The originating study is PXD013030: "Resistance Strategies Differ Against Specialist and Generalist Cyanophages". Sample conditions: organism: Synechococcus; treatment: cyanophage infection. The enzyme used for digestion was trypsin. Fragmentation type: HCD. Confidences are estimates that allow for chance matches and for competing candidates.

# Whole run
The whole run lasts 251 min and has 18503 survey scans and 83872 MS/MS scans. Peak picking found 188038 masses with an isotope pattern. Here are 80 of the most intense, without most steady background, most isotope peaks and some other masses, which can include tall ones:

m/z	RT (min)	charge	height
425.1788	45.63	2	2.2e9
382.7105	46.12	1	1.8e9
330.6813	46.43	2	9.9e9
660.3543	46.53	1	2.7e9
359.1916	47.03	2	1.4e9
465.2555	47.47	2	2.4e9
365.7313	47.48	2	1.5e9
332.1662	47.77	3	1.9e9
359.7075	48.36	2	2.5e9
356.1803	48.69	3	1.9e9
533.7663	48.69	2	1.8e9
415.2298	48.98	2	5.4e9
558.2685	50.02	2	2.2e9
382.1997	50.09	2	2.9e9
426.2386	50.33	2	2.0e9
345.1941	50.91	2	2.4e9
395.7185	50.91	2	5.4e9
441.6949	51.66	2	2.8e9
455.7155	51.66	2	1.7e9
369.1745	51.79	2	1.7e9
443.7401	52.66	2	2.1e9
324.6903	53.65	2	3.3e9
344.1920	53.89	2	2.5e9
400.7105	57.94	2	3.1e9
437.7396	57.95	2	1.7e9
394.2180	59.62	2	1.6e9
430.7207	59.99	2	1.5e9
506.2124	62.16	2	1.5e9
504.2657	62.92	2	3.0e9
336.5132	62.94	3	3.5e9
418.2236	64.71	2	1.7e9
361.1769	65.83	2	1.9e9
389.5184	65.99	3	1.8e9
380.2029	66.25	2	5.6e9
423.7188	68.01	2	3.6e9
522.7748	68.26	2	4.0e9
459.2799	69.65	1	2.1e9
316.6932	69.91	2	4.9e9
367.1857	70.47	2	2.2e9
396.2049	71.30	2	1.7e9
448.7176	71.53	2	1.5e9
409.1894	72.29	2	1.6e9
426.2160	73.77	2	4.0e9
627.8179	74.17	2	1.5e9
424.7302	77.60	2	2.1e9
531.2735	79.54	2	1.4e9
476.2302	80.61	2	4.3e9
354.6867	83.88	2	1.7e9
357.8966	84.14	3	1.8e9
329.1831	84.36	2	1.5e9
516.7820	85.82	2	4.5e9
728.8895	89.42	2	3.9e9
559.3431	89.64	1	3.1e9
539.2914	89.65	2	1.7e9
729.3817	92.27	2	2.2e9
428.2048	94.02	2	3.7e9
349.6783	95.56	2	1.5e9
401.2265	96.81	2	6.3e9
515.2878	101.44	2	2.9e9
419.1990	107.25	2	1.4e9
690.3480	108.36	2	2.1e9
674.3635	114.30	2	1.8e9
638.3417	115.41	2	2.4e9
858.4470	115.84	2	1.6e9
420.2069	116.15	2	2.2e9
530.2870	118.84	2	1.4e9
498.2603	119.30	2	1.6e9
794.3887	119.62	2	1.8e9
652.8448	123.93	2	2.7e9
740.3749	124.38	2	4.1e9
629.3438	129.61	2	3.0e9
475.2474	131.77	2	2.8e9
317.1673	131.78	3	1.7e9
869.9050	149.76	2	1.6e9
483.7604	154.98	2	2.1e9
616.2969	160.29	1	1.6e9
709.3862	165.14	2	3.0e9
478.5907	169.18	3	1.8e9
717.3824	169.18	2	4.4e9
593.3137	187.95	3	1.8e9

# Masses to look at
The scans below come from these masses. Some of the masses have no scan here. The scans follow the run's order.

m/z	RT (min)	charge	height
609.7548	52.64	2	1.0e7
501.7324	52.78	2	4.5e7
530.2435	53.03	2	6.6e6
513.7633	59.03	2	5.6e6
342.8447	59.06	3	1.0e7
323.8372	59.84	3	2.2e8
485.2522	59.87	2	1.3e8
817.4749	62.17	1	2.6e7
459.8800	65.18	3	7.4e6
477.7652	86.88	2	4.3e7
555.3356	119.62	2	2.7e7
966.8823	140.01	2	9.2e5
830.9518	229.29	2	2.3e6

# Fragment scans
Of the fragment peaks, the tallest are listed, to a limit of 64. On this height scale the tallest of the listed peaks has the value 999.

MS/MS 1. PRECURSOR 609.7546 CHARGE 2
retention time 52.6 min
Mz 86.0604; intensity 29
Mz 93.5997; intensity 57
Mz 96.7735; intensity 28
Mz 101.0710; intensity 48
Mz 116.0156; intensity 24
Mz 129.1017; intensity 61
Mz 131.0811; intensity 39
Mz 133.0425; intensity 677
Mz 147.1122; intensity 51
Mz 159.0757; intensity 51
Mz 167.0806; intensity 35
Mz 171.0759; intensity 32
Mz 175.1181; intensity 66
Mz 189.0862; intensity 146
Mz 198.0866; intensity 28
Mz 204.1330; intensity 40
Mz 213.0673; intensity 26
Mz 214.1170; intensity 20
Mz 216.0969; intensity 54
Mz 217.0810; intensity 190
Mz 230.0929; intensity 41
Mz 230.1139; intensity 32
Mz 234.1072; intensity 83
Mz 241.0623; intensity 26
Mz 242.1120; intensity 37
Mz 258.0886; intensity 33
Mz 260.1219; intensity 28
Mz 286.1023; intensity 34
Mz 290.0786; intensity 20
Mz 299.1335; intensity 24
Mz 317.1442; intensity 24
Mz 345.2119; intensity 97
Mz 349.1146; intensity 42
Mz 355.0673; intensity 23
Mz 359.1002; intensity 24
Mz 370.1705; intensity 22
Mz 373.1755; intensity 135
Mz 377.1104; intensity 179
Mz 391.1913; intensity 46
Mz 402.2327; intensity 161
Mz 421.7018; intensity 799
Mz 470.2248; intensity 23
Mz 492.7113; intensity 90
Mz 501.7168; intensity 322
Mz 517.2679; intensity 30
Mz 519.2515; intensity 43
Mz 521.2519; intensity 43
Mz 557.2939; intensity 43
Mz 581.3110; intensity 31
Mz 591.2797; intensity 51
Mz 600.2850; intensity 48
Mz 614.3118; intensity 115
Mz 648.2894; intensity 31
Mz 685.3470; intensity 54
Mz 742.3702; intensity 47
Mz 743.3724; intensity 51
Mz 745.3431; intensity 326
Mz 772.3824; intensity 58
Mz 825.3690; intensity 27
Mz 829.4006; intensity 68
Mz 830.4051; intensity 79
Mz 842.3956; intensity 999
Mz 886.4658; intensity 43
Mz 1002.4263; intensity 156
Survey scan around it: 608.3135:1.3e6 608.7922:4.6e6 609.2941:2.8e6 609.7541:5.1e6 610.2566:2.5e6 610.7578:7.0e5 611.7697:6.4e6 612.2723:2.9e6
Matched peaks: 175.12 -> y1+ +R, 391.19 -> y3+ +SE, 519.25 -> y4+ +Q, 648.29 -> y5+ +E, 745.34 -> y6+ +P, 373.18 -> y6++, 842.40 -> y7+ +P, 421.70 -> y7++, 1002.43 -> y8+ +C(cam), 501.72 -> y8++, 217.08 -> b2+ +SE, 377.11 -> b3+ +C(cam), 825.37 -> y7-NH3+, 492.71 -> y8-H2O++, 359.10 -> b3-H2O+, 189.09 -> a2+, 349.11 -> a3+, 198.09 -> internal-QS-H2O, 216.10 -> internal-QS, 230.09 -> internal-C(cam)P-CO, 258.09 -> internal-C(cam)P, 290.08 -> internal-EC(cam), 101.07 -> imm. Q, 133.04 -> imm. C(cam)
Sequence: SEC(cam)PPEQSER
Confidence in the match: 99%
Other candidates: none

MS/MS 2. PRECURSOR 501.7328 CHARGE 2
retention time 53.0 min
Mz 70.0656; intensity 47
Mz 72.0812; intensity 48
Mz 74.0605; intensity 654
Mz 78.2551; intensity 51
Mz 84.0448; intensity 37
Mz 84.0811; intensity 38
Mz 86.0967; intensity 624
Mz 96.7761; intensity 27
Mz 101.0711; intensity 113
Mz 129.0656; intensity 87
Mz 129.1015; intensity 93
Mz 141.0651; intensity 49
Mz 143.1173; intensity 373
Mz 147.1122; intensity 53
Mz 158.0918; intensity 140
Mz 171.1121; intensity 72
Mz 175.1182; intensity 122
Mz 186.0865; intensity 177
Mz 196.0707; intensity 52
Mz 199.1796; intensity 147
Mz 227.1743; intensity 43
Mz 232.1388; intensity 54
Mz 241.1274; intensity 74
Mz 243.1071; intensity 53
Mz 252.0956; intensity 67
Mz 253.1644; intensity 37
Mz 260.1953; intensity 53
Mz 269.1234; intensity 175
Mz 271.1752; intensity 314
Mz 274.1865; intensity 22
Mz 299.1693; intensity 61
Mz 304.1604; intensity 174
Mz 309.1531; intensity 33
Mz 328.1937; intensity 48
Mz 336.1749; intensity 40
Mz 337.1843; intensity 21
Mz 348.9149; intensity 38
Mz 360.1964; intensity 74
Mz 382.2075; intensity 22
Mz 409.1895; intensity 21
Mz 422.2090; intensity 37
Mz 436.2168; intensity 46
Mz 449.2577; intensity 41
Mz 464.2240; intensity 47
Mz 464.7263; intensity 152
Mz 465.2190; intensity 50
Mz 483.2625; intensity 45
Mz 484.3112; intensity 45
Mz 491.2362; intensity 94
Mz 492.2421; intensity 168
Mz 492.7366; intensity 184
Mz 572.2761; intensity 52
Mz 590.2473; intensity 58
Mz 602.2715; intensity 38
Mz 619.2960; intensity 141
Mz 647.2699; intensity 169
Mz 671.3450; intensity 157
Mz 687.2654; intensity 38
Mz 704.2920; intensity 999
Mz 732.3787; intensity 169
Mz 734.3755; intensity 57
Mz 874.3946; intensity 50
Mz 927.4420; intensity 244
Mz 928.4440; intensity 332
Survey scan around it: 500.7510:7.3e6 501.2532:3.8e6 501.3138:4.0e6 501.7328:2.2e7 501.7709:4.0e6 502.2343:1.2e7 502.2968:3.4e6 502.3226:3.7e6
Matched peaks: 175.12 -> y1+ +R, 304.16 -> y2+ +E, 590.25 -> y5+ +GND, 647.27 -> y6+ +G, 704.29 -> y7+ +G, 409.19 -> y8++ +I, 874.39 -> y9+ +G, 129.07 -> b2+ +GA, 186.09 -> b3+ +G, 299.17 -> b4+ +I, 687.27 -> y7-NH3+, 101.07 -> a2+, 158.09 -> a3+, 271.18 -> a4+, 143.12 -> internal-GI-CO, 171.11 -> internal-GI, 84.04 -> imm. E-H2O, 86.10 -> imm. L/I
Sequence: GAGIGGGNDER
Confidence in the match: 50%
Other candidates: GAGLGGGNDER (50%)

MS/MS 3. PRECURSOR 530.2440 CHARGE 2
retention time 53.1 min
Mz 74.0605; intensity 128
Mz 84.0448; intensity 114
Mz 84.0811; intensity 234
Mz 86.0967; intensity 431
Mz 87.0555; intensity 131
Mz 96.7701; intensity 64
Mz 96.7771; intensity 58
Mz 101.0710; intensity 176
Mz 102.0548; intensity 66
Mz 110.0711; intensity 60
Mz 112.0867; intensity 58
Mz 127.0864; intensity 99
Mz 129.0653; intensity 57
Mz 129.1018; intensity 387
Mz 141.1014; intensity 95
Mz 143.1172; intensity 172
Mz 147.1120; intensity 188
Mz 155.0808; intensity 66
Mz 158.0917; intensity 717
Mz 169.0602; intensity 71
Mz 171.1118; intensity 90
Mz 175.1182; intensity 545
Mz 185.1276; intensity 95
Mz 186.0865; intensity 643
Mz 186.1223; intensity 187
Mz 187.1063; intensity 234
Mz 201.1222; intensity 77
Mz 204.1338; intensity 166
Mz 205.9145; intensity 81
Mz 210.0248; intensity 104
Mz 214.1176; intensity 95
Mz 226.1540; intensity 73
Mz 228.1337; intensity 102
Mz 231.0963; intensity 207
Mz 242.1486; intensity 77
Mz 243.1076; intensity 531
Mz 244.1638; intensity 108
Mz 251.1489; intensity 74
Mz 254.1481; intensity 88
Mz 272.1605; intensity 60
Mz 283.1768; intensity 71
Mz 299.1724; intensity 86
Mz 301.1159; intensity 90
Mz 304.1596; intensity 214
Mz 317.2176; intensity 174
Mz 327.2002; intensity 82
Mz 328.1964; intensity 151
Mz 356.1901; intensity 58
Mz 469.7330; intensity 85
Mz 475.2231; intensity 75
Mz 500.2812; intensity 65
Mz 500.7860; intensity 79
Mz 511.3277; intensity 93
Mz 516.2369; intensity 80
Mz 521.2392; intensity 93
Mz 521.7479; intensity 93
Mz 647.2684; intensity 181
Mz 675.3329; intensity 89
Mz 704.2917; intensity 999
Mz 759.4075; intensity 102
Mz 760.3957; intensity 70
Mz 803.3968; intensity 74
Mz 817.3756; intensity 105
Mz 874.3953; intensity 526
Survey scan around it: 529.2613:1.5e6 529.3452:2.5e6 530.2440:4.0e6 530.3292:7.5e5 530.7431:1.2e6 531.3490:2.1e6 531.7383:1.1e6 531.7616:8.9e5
Matched peaks: 175.12 -> y1+ +R, 304.16 -> y2+ +E, 647.27 -> y6+, 704.29 -> y7+ +G, 817.38 -> y8+ +L, 874.40 -> y9+ +G, 186.09 -> b2+ +(cam)-GA, 243.11 -> b3+ +G, 356.19 -> b4+ +L, 87.06 -> a1+, 158.09 -> a2+, 328.20 -> a4+, 521.24 -> parent-H2O++, 101.07 -> internal-AG-CO, 129.07 -> internal-AG, 143.12 -> internal-GL-CO, 171.11 -> internal-GL, 228.13 -> internal-GLG, 242.15 -> internal-AGL, 299.17 -> internal-AGLG, 84.04 -> imm. E-H2O, 86.10 -> imm. L/I, 102.05 -> imm. E, 112.09 -> imm. R-NH3
Sequence: (cam)-GAGLGGGNDER
Confidence in the match: 55%
Other candidates: (cam)-GAGIGGGNDER (20%)

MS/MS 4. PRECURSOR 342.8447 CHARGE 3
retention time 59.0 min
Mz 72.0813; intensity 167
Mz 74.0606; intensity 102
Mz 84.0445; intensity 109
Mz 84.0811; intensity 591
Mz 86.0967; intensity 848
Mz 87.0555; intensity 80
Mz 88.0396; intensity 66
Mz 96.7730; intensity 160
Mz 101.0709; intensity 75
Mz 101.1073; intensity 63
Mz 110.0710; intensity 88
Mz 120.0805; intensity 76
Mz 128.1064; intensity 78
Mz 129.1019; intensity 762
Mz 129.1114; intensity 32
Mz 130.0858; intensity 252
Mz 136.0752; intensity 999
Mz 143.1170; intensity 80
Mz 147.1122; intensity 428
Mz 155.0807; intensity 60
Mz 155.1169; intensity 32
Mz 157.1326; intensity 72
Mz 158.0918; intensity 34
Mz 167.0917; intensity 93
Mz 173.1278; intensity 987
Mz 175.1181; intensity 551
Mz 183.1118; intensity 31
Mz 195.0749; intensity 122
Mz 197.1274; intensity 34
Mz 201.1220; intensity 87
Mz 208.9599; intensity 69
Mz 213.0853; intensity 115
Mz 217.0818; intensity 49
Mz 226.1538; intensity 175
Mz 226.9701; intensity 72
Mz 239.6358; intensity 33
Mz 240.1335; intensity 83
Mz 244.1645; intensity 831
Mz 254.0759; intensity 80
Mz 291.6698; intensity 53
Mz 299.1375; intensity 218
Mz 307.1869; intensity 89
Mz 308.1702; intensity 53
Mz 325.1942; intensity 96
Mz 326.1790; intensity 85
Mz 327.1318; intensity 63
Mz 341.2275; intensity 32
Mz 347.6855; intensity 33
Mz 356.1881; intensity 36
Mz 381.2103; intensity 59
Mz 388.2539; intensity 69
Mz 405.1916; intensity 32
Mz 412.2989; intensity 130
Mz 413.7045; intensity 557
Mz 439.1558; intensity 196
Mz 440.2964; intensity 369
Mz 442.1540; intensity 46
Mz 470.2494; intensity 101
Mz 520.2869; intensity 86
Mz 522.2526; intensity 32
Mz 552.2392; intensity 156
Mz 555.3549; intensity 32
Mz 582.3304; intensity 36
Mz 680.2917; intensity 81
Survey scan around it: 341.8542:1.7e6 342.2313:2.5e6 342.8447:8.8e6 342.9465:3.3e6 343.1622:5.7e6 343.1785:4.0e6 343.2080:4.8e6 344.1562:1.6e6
Matched peaks: 147.11 -> y1+ +K, 74.06 -> y1++, 388.25 -> y3+ +IQ, 582.33 -> y4+ +H(cam), 291.67 -> y4++, 356.19 -> y5++ +E, 413.70 -> y6++ +D, 470.25 -> y7++ +I, 201.12 -> b2+ +SI, 129.10 -> y1-H2O+, 130.09 -> y1-NH3+, 405.19 -> y6-NH3++, 183.11 -> b2-H2O+, 173.13 -> a2+, 439.16 -> internal-DEH(cam), 552.24 -> internal-IDEH(cam), 84.04 -> imm. E-H2O, 84.08 -> imm. K-NH3, 86.10 -> imm. L/I, 88.04 -> imm. D, 101.07 -> imm. Q, 101.11 -> imm. K, 110.07 -> imm. H
Sequence: SIDEH(cam)IQK
Confidence in the match: 90%
Other candidates: none

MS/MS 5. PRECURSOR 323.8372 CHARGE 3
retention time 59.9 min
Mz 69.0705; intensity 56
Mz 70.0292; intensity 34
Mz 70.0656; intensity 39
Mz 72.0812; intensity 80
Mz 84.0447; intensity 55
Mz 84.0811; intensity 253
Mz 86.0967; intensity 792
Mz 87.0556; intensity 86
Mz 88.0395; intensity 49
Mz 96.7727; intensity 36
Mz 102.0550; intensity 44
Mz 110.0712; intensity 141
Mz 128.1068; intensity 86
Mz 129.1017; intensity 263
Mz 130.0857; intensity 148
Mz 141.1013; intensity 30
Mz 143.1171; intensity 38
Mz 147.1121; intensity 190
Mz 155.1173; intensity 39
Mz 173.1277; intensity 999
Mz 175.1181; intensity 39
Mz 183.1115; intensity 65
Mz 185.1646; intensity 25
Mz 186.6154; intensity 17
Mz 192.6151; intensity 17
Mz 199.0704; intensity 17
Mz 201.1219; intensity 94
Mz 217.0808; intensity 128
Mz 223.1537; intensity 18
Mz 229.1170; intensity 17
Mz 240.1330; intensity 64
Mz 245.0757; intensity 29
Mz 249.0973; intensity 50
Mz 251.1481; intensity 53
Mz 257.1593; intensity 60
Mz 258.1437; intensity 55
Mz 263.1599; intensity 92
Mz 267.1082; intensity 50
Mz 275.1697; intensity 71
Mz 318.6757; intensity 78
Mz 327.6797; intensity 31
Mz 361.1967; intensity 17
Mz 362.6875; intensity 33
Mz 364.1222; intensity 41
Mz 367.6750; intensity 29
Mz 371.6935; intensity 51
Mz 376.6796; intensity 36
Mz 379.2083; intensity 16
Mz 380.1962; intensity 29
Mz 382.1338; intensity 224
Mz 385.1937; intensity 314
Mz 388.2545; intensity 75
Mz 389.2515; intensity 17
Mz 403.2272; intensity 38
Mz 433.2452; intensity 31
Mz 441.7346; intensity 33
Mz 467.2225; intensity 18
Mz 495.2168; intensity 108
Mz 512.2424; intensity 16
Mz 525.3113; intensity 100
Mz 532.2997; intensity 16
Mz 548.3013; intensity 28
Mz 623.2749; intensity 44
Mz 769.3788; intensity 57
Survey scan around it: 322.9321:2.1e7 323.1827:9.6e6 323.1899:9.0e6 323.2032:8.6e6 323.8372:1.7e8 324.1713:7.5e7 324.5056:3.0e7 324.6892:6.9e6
Compared with scan 4, this peptide measures about 57.02 Da lighter. Recurring here: that scan's b2+, y1+ and y3+. Shifted by that mass, divided by the ion's charge: scan 4's y4+ to 525.31, y4++ to 263.16, y5++ to 327.68, y6++ to 385.19, y7++ to 441.73.
Matched peaks: 147.11 -> y1+ +K, 275.17 -> y2+ +Q, 388.25 -> y3+ +I, 525.31 -> y4+ +H, 263.16 -> y4++, 327.68 -> y5++ +E, 769.38 -> y6+ +D, 385.19 -> y6++, 441.73 -> y7++ +I, 201.12 -> b2+ +SI, 129.10 -> y1-H2O+, 130.09 -> y1-NH3+, 257.16 -> y2-H2O+, 258.14 -> y2-NH3+, 318.68 -> y5-H2O++, 376.68 -> y6-NH3++, 183.11 -> b2-H2O+, 173.13 -> a2+, 217.08 -> internal-DE-CO, 223.15 -> internal-HI-CO, 229.12 -> internal-ID, 245.08 -> internal-DE, 249.10 -> internal-EH-H2O, 251.15 -> internal-HI, 267.11 -> internal-EH, 364.12 -> internal-DEH-H2O, 379.21 -> internal-HIQ, 382.13 -> internal-DEH, 495.22 -> internal-IDEH, 84.04 -> imm. E-H2O, 84.08 -> imm. K-NH3, 86.10 -> imm. L/I, 88.04 -> imm. D, 102.06 -> imm. E, 110.07 -> imm. H
Sequence: SIDEHIQK
Confidence in the match: 99%
Other candidates: none

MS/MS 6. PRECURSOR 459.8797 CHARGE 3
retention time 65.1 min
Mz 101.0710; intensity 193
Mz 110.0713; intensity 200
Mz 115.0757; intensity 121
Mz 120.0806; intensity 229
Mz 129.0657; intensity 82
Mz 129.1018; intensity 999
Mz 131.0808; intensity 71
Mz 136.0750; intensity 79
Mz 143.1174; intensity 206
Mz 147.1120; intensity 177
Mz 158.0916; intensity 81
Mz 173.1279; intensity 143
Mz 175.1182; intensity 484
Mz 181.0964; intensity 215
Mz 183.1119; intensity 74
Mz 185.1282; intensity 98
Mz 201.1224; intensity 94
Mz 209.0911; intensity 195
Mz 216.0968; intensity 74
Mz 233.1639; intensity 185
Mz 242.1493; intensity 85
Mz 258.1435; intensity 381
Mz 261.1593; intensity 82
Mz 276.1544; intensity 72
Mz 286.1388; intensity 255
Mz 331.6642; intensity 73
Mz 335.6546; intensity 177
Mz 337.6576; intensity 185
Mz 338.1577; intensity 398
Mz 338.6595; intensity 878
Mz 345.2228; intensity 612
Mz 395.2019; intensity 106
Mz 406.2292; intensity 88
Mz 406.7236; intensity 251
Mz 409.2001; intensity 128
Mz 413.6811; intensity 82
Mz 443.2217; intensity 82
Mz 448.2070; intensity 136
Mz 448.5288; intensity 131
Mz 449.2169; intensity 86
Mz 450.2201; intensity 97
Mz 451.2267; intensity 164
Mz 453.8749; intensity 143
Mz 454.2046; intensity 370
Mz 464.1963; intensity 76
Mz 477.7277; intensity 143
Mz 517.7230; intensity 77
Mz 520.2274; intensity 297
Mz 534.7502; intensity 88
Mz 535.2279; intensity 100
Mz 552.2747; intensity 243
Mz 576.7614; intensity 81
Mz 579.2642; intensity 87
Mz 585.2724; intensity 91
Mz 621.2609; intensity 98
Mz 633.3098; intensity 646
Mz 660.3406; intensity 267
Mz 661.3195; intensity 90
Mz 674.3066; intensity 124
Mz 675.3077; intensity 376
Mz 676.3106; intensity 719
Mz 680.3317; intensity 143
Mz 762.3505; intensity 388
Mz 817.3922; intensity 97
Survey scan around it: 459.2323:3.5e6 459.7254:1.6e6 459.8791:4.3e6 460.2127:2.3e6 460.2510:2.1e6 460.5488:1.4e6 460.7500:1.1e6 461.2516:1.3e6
Matched peaks: 175.12 -> y1+ +R, 451.23 -> y3+ +FE, 552.27 -> y4+ +T, 680.33 -> y5+ +Q, 817.39 -> y6+ +H, 409.20 -> y6++, 477.73 -> y7++ +H, 534.75 -> y8++ +N, 585.27 -> y9++ +T, 209.09 -> b2+ +(pyro)-QP, 413.68 -> b7++, 158.09 -> y1-NH3+, 331.66 -> y5-H2O++, 576.76 -> y9-NH3++, 181.10 -> a2+, 453.87 -> parent-H2O+++, 454.20 -> parent-NH3+++, 101.07 -> imm. Q, 110.07 -> imm. H, 120.08 -> imm. F
Sequence: (pyro)-QPTNHHQTFER
Confidence in the match: 99%
Other candidates: none

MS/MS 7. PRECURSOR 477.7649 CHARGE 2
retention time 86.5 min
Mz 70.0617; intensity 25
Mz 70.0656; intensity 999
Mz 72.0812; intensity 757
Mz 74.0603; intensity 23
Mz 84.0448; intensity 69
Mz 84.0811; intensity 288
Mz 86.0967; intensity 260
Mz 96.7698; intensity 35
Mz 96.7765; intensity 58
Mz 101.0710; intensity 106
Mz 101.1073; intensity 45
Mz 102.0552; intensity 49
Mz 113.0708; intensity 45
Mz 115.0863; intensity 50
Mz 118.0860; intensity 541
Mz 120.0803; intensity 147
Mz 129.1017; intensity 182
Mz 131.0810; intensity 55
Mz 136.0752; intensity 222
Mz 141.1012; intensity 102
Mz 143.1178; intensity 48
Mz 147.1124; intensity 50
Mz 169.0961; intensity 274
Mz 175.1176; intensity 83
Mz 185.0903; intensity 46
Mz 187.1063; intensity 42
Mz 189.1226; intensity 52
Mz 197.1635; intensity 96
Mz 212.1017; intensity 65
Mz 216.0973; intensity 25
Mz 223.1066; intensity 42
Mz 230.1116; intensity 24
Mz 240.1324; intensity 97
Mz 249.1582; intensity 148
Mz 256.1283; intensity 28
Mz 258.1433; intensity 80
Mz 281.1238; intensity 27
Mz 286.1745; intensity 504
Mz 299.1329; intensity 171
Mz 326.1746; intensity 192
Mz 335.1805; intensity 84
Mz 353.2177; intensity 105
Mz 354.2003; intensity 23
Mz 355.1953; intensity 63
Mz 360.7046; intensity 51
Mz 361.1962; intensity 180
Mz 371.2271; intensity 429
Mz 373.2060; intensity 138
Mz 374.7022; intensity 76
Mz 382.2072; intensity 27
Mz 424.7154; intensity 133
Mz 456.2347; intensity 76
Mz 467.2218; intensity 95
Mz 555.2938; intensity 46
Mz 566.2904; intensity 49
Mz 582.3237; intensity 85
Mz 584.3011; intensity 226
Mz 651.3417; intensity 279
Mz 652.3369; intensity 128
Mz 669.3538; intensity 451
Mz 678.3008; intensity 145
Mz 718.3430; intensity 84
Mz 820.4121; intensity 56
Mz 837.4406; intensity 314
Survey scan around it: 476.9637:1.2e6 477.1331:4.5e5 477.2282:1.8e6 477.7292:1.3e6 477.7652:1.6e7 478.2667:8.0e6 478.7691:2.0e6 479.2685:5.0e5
Matched peaks: 118.09 -> y1+ +V, 189.12 -> y2+ +A, 286.17 -> y3+ +P, 373.21 -> y4+ +S, 584.30 -> y6+ +PN, 258.14 -> b2+ +KE, 371.23 -> b3+ +L, 582.32 -> b5+ +PN, 669.35 -> b6+ +S, 335.18 -> b6++, 837.44 -> b8+ +PA, 355.20 -> y4-H2O+, 566.29 -> y6-H2O+, 240.13 -> b2-H2O+, 353.22 -> b3-H2O+, 354.20 -> b3-NH3+, 651.34 -> b6-H2O+, 326.17 -> b6-H2O++, 374.70 -> b7-H2O++, 820.41 -> b8-NH3+, 101.11 -> a1+, 141.10 -> internal-PA-CO, 169.10 -> internal-PA, 185.09 -> internal-SP, 212.10 -> internal-PN, 256.13 -> internal-SPA, 281.12 -> internal-PNS-H2O, 299.13 -> internal-PNS, 467.22 -> internal-PNSPA, 70.07 -> imm. P, 72.08 -> imm. V, 84.04 -> imm. E-H2O, 84.08 -> imm. K-NH3, 86.10 -> imm. L/I, 102.06 -> imm. E
Sequence: KELPNSPAV
Confidence in the match: 99%
Other candidates: none

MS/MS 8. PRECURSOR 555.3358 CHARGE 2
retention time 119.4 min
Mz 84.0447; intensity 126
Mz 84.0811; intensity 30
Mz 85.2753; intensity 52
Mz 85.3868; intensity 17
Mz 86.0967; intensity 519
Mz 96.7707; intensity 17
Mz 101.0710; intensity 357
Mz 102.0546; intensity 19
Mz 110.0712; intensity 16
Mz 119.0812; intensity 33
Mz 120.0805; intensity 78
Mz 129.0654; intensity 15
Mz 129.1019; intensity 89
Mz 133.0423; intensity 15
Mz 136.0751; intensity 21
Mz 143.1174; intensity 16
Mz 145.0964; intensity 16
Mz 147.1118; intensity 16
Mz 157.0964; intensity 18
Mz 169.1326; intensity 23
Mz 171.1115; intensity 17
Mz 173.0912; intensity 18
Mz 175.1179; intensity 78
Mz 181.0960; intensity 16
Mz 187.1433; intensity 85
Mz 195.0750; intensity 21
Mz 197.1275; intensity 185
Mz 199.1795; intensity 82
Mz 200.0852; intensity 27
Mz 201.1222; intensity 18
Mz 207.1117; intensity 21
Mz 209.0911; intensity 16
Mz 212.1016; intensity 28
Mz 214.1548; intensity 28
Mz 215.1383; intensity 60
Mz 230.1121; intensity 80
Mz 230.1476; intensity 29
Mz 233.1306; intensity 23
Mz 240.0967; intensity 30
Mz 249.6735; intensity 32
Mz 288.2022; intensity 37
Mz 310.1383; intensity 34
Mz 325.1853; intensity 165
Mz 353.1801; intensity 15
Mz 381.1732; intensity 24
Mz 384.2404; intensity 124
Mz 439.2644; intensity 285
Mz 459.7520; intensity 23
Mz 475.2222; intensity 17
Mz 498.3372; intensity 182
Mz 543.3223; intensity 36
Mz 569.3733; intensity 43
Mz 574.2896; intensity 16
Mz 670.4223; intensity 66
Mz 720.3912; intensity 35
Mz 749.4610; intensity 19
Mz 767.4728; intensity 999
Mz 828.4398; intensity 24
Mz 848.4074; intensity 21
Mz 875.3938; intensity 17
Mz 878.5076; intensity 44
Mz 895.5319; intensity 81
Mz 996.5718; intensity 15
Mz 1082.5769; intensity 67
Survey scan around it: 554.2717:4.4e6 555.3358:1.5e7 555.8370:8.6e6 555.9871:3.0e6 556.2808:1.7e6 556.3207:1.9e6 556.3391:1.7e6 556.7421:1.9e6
Matched peaks: 175.12 -> y1+ +R, 288.20 -> y2+ +I, 498.34 -> y4+ +PL, 569.37 -> y5+ +A, 670.42 -> y6+ +T, 767.47 -> y7+ +P, 384.24 -> y7++, 895.53 -> y8+ +Q, 996.57 -> y9+ +T, 215.14 -> b2+ +IT, 749.46 -> y7-H2O+, 878.51 -> y8-NH3+, 439.26 -> y8-H2O++, 197.13 -> b2-H2O+, 325.19 -> b3-H2O+, 187.14 -> a2+, 145.10 -> internal-TA-CO, 173.09 -> internal-TA, 212.10 -> internal-TQ-H2O, 230.11 -> internal-TQ, 84.04 -> imm. Q-NH3, 86.10 -> imm. L/I, 101.07 -> imm. Q
Sequence: ITQPTAPLIR
Confidence in the match: 99%
Other candidates: none

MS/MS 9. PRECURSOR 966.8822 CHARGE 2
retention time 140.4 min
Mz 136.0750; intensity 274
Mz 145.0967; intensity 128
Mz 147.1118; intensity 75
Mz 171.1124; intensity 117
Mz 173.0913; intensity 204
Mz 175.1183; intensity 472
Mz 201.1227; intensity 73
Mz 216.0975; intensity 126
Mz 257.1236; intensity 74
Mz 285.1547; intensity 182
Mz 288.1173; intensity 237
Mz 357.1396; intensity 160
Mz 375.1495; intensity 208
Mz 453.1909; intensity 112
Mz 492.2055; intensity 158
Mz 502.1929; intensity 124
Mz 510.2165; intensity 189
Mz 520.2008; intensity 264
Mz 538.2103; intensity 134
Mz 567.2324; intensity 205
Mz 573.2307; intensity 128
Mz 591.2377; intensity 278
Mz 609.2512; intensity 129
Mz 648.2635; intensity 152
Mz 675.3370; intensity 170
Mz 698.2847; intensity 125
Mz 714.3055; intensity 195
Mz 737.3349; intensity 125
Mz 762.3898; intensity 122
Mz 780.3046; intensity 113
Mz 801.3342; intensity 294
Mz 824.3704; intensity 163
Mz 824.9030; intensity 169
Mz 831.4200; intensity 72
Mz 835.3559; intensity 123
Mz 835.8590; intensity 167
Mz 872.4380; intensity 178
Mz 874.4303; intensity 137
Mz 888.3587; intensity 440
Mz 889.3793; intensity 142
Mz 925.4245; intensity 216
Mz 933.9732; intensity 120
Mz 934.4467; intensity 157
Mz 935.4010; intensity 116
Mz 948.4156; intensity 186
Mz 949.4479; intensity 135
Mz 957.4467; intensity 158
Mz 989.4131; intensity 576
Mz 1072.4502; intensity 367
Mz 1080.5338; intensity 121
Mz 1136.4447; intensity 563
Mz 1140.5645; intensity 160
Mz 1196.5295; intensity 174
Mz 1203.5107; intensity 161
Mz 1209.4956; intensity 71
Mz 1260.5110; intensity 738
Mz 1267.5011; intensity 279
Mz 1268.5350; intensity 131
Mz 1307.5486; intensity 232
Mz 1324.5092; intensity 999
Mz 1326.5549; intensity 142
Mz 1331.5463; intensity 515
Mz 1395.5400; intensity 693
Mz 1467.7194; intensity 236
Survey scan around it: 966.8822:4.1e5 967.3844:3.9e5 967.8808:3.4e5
Matched peaks: 175.12 -> y1+ +R, 453.19 -> y3+ +MM(ox), 567.23 -> y4+ +N, 714.31 -> y5+ +F, 801.33 -> y6+ +S, 888.36 -> y7+ +S, 989.41 -> y8+ +T, 1136.44 -> y9+ +M(ox), 1267.50 -> y10+ +M, 1324.51 -> y11+ +G, 1395.54 -> y12+ +A, 698.28 -> y12++, 173.09 -> b2+ +TA, 288.12 -> b3+ +D, 375.15 -> b4+ +S, 538.21 -> b5+ +Y, 609.25 -> b6+ +A, 737.33 -> y6-CH4SO+, 824.37 -> y7-CH4SO+, 1072.45 -> y9-CH4SO+, 1260.51 -> y11-CH4SO+, 1331.55 -> y12-CH4SO+, 357.14 -> b4-H2O+, 520.20 -> b5-H2O+, 591.24 -> b6-H2O+, 648.26 -> b7-H2O+, 145.10 -> a2+, 510.22 -> a5+, 136.08 -> imm. Y
Sequence: TADSYAGMM(ox)TSSFNMM(ox)R
Confidence in the match: 50%
Other candidates: TADSYAGMM(ox)TSSFNM(ox)MR (45%)

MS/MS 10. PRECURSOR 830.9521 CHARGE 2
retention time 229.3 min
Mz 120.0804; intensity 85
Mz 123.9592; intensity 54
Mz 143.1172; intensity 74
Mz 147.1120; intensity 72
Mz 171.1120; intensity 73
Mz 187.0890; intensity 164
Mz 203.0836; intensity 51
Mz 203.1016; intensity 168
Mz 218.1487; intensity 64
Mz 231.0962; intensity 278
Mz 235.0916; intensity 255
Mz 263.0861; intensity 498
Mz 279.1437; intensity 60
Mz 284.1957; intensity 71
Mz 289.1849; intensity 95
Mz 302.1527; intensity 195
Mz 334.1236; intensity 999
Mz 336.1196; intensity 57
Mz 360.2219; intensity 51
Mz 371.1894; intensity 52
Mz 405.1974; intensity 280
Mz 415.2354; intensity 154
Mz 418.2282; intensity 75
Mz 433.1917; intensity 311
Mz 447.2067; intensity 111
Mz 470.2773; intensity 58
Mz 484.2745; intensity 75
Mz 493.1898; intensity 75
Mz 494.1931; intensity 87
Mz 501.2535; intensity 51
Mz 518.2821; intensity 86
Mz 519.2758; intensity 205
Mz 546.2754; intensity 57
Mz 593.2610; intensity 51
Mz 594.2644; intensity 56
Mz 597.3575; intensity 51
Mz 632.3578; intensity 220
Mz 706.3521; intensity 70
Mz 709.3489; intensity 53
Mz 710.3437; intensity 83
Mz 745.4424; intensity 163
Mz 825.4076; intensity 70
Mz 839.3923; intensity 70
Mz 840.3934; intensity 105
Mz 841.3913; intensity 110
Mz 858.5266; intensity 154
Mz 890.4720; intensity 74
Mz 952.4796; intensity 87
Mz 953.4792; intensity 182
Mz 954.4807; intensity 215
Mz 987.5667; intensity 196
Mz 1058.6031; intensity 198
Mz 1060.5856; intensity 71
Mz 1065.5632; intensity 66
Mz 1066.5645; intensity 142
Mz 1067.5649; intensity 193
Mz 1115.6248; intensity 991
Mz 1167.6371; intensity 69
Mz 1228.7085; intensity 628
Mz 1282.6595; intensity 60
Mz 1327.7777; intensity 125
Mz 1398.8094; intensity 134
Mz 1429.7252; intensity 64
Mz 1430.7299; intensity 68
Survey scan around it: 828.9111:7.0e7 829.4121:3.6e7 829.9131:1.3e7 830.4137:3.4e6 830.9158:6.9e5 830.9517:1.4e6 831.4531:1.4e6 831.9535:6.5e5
Matched peaks: 147.11 -> y1+ +K, 218.15 -> y2+ +A, 289.18 -> y3+ +A, 418.23 -> y4+ +E, 519.28 -> y5+ +T, 632.36 -> y6+ +L, 745.44 -> y7+ +I, 858.53 -> y8+ +L, 987.57 -> y9+ +E, 1058.60 -> y10+ +A, 1115.62 -> y11+ +G, 1228.71 -> y12+ +L, 1327.78 -> y13+ +V, 1398.81 -> y14+ +A, 263.09 -> b2+ +MM, 334.12 -> b3+ +A, 433.19 -> b4+ +V, 546.28 -> b5+ +L, 235.09 -> a2+, 405.20 -> a4+, 518.28 -> a5+, 143.12 -> internal-AV-CO, 171.11 -> internal-AV, 203.08 -> internal-MA, 203.10 -> internal-TE-CO, 231.10 -> internal-TE, 284.20 -> internal-AVL, 302.15 -> internal-MAV, 371.19 -> internal-LGAE, 415.24 -> internal-MAVL
Sequence: MMAVLGAELILTEAAK
Confidence in the match: 99%
Other candidates: none

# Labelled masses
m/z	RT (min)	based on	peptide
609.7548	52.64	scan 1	SEC(cam)PPEQSER
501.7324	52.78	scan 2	GAGIGGGNDER (I or L uncertain)
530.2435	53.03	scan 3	(cam)-GAGLGGGNDER (uncertain)
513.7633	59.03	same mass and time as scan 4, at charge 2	SIDEH(cam)IQK
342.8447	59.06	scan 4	SIDEH(cam)IQK
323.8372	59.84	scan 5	SIDEHIQK
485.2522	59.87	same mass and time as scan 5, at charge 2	SIDEHIQK
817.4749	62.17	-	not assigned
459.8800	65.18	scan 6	(pyro)-QPTNHHQTFER
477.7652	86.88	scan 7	KELPNSPAV
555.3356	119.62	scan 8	ITQPTAPLIR
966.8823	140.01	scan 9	TADSYAGMM(ox)TSSFNMM(ox)R (site uncertain)
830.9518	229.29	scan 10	MMAVLGAELILTEAAK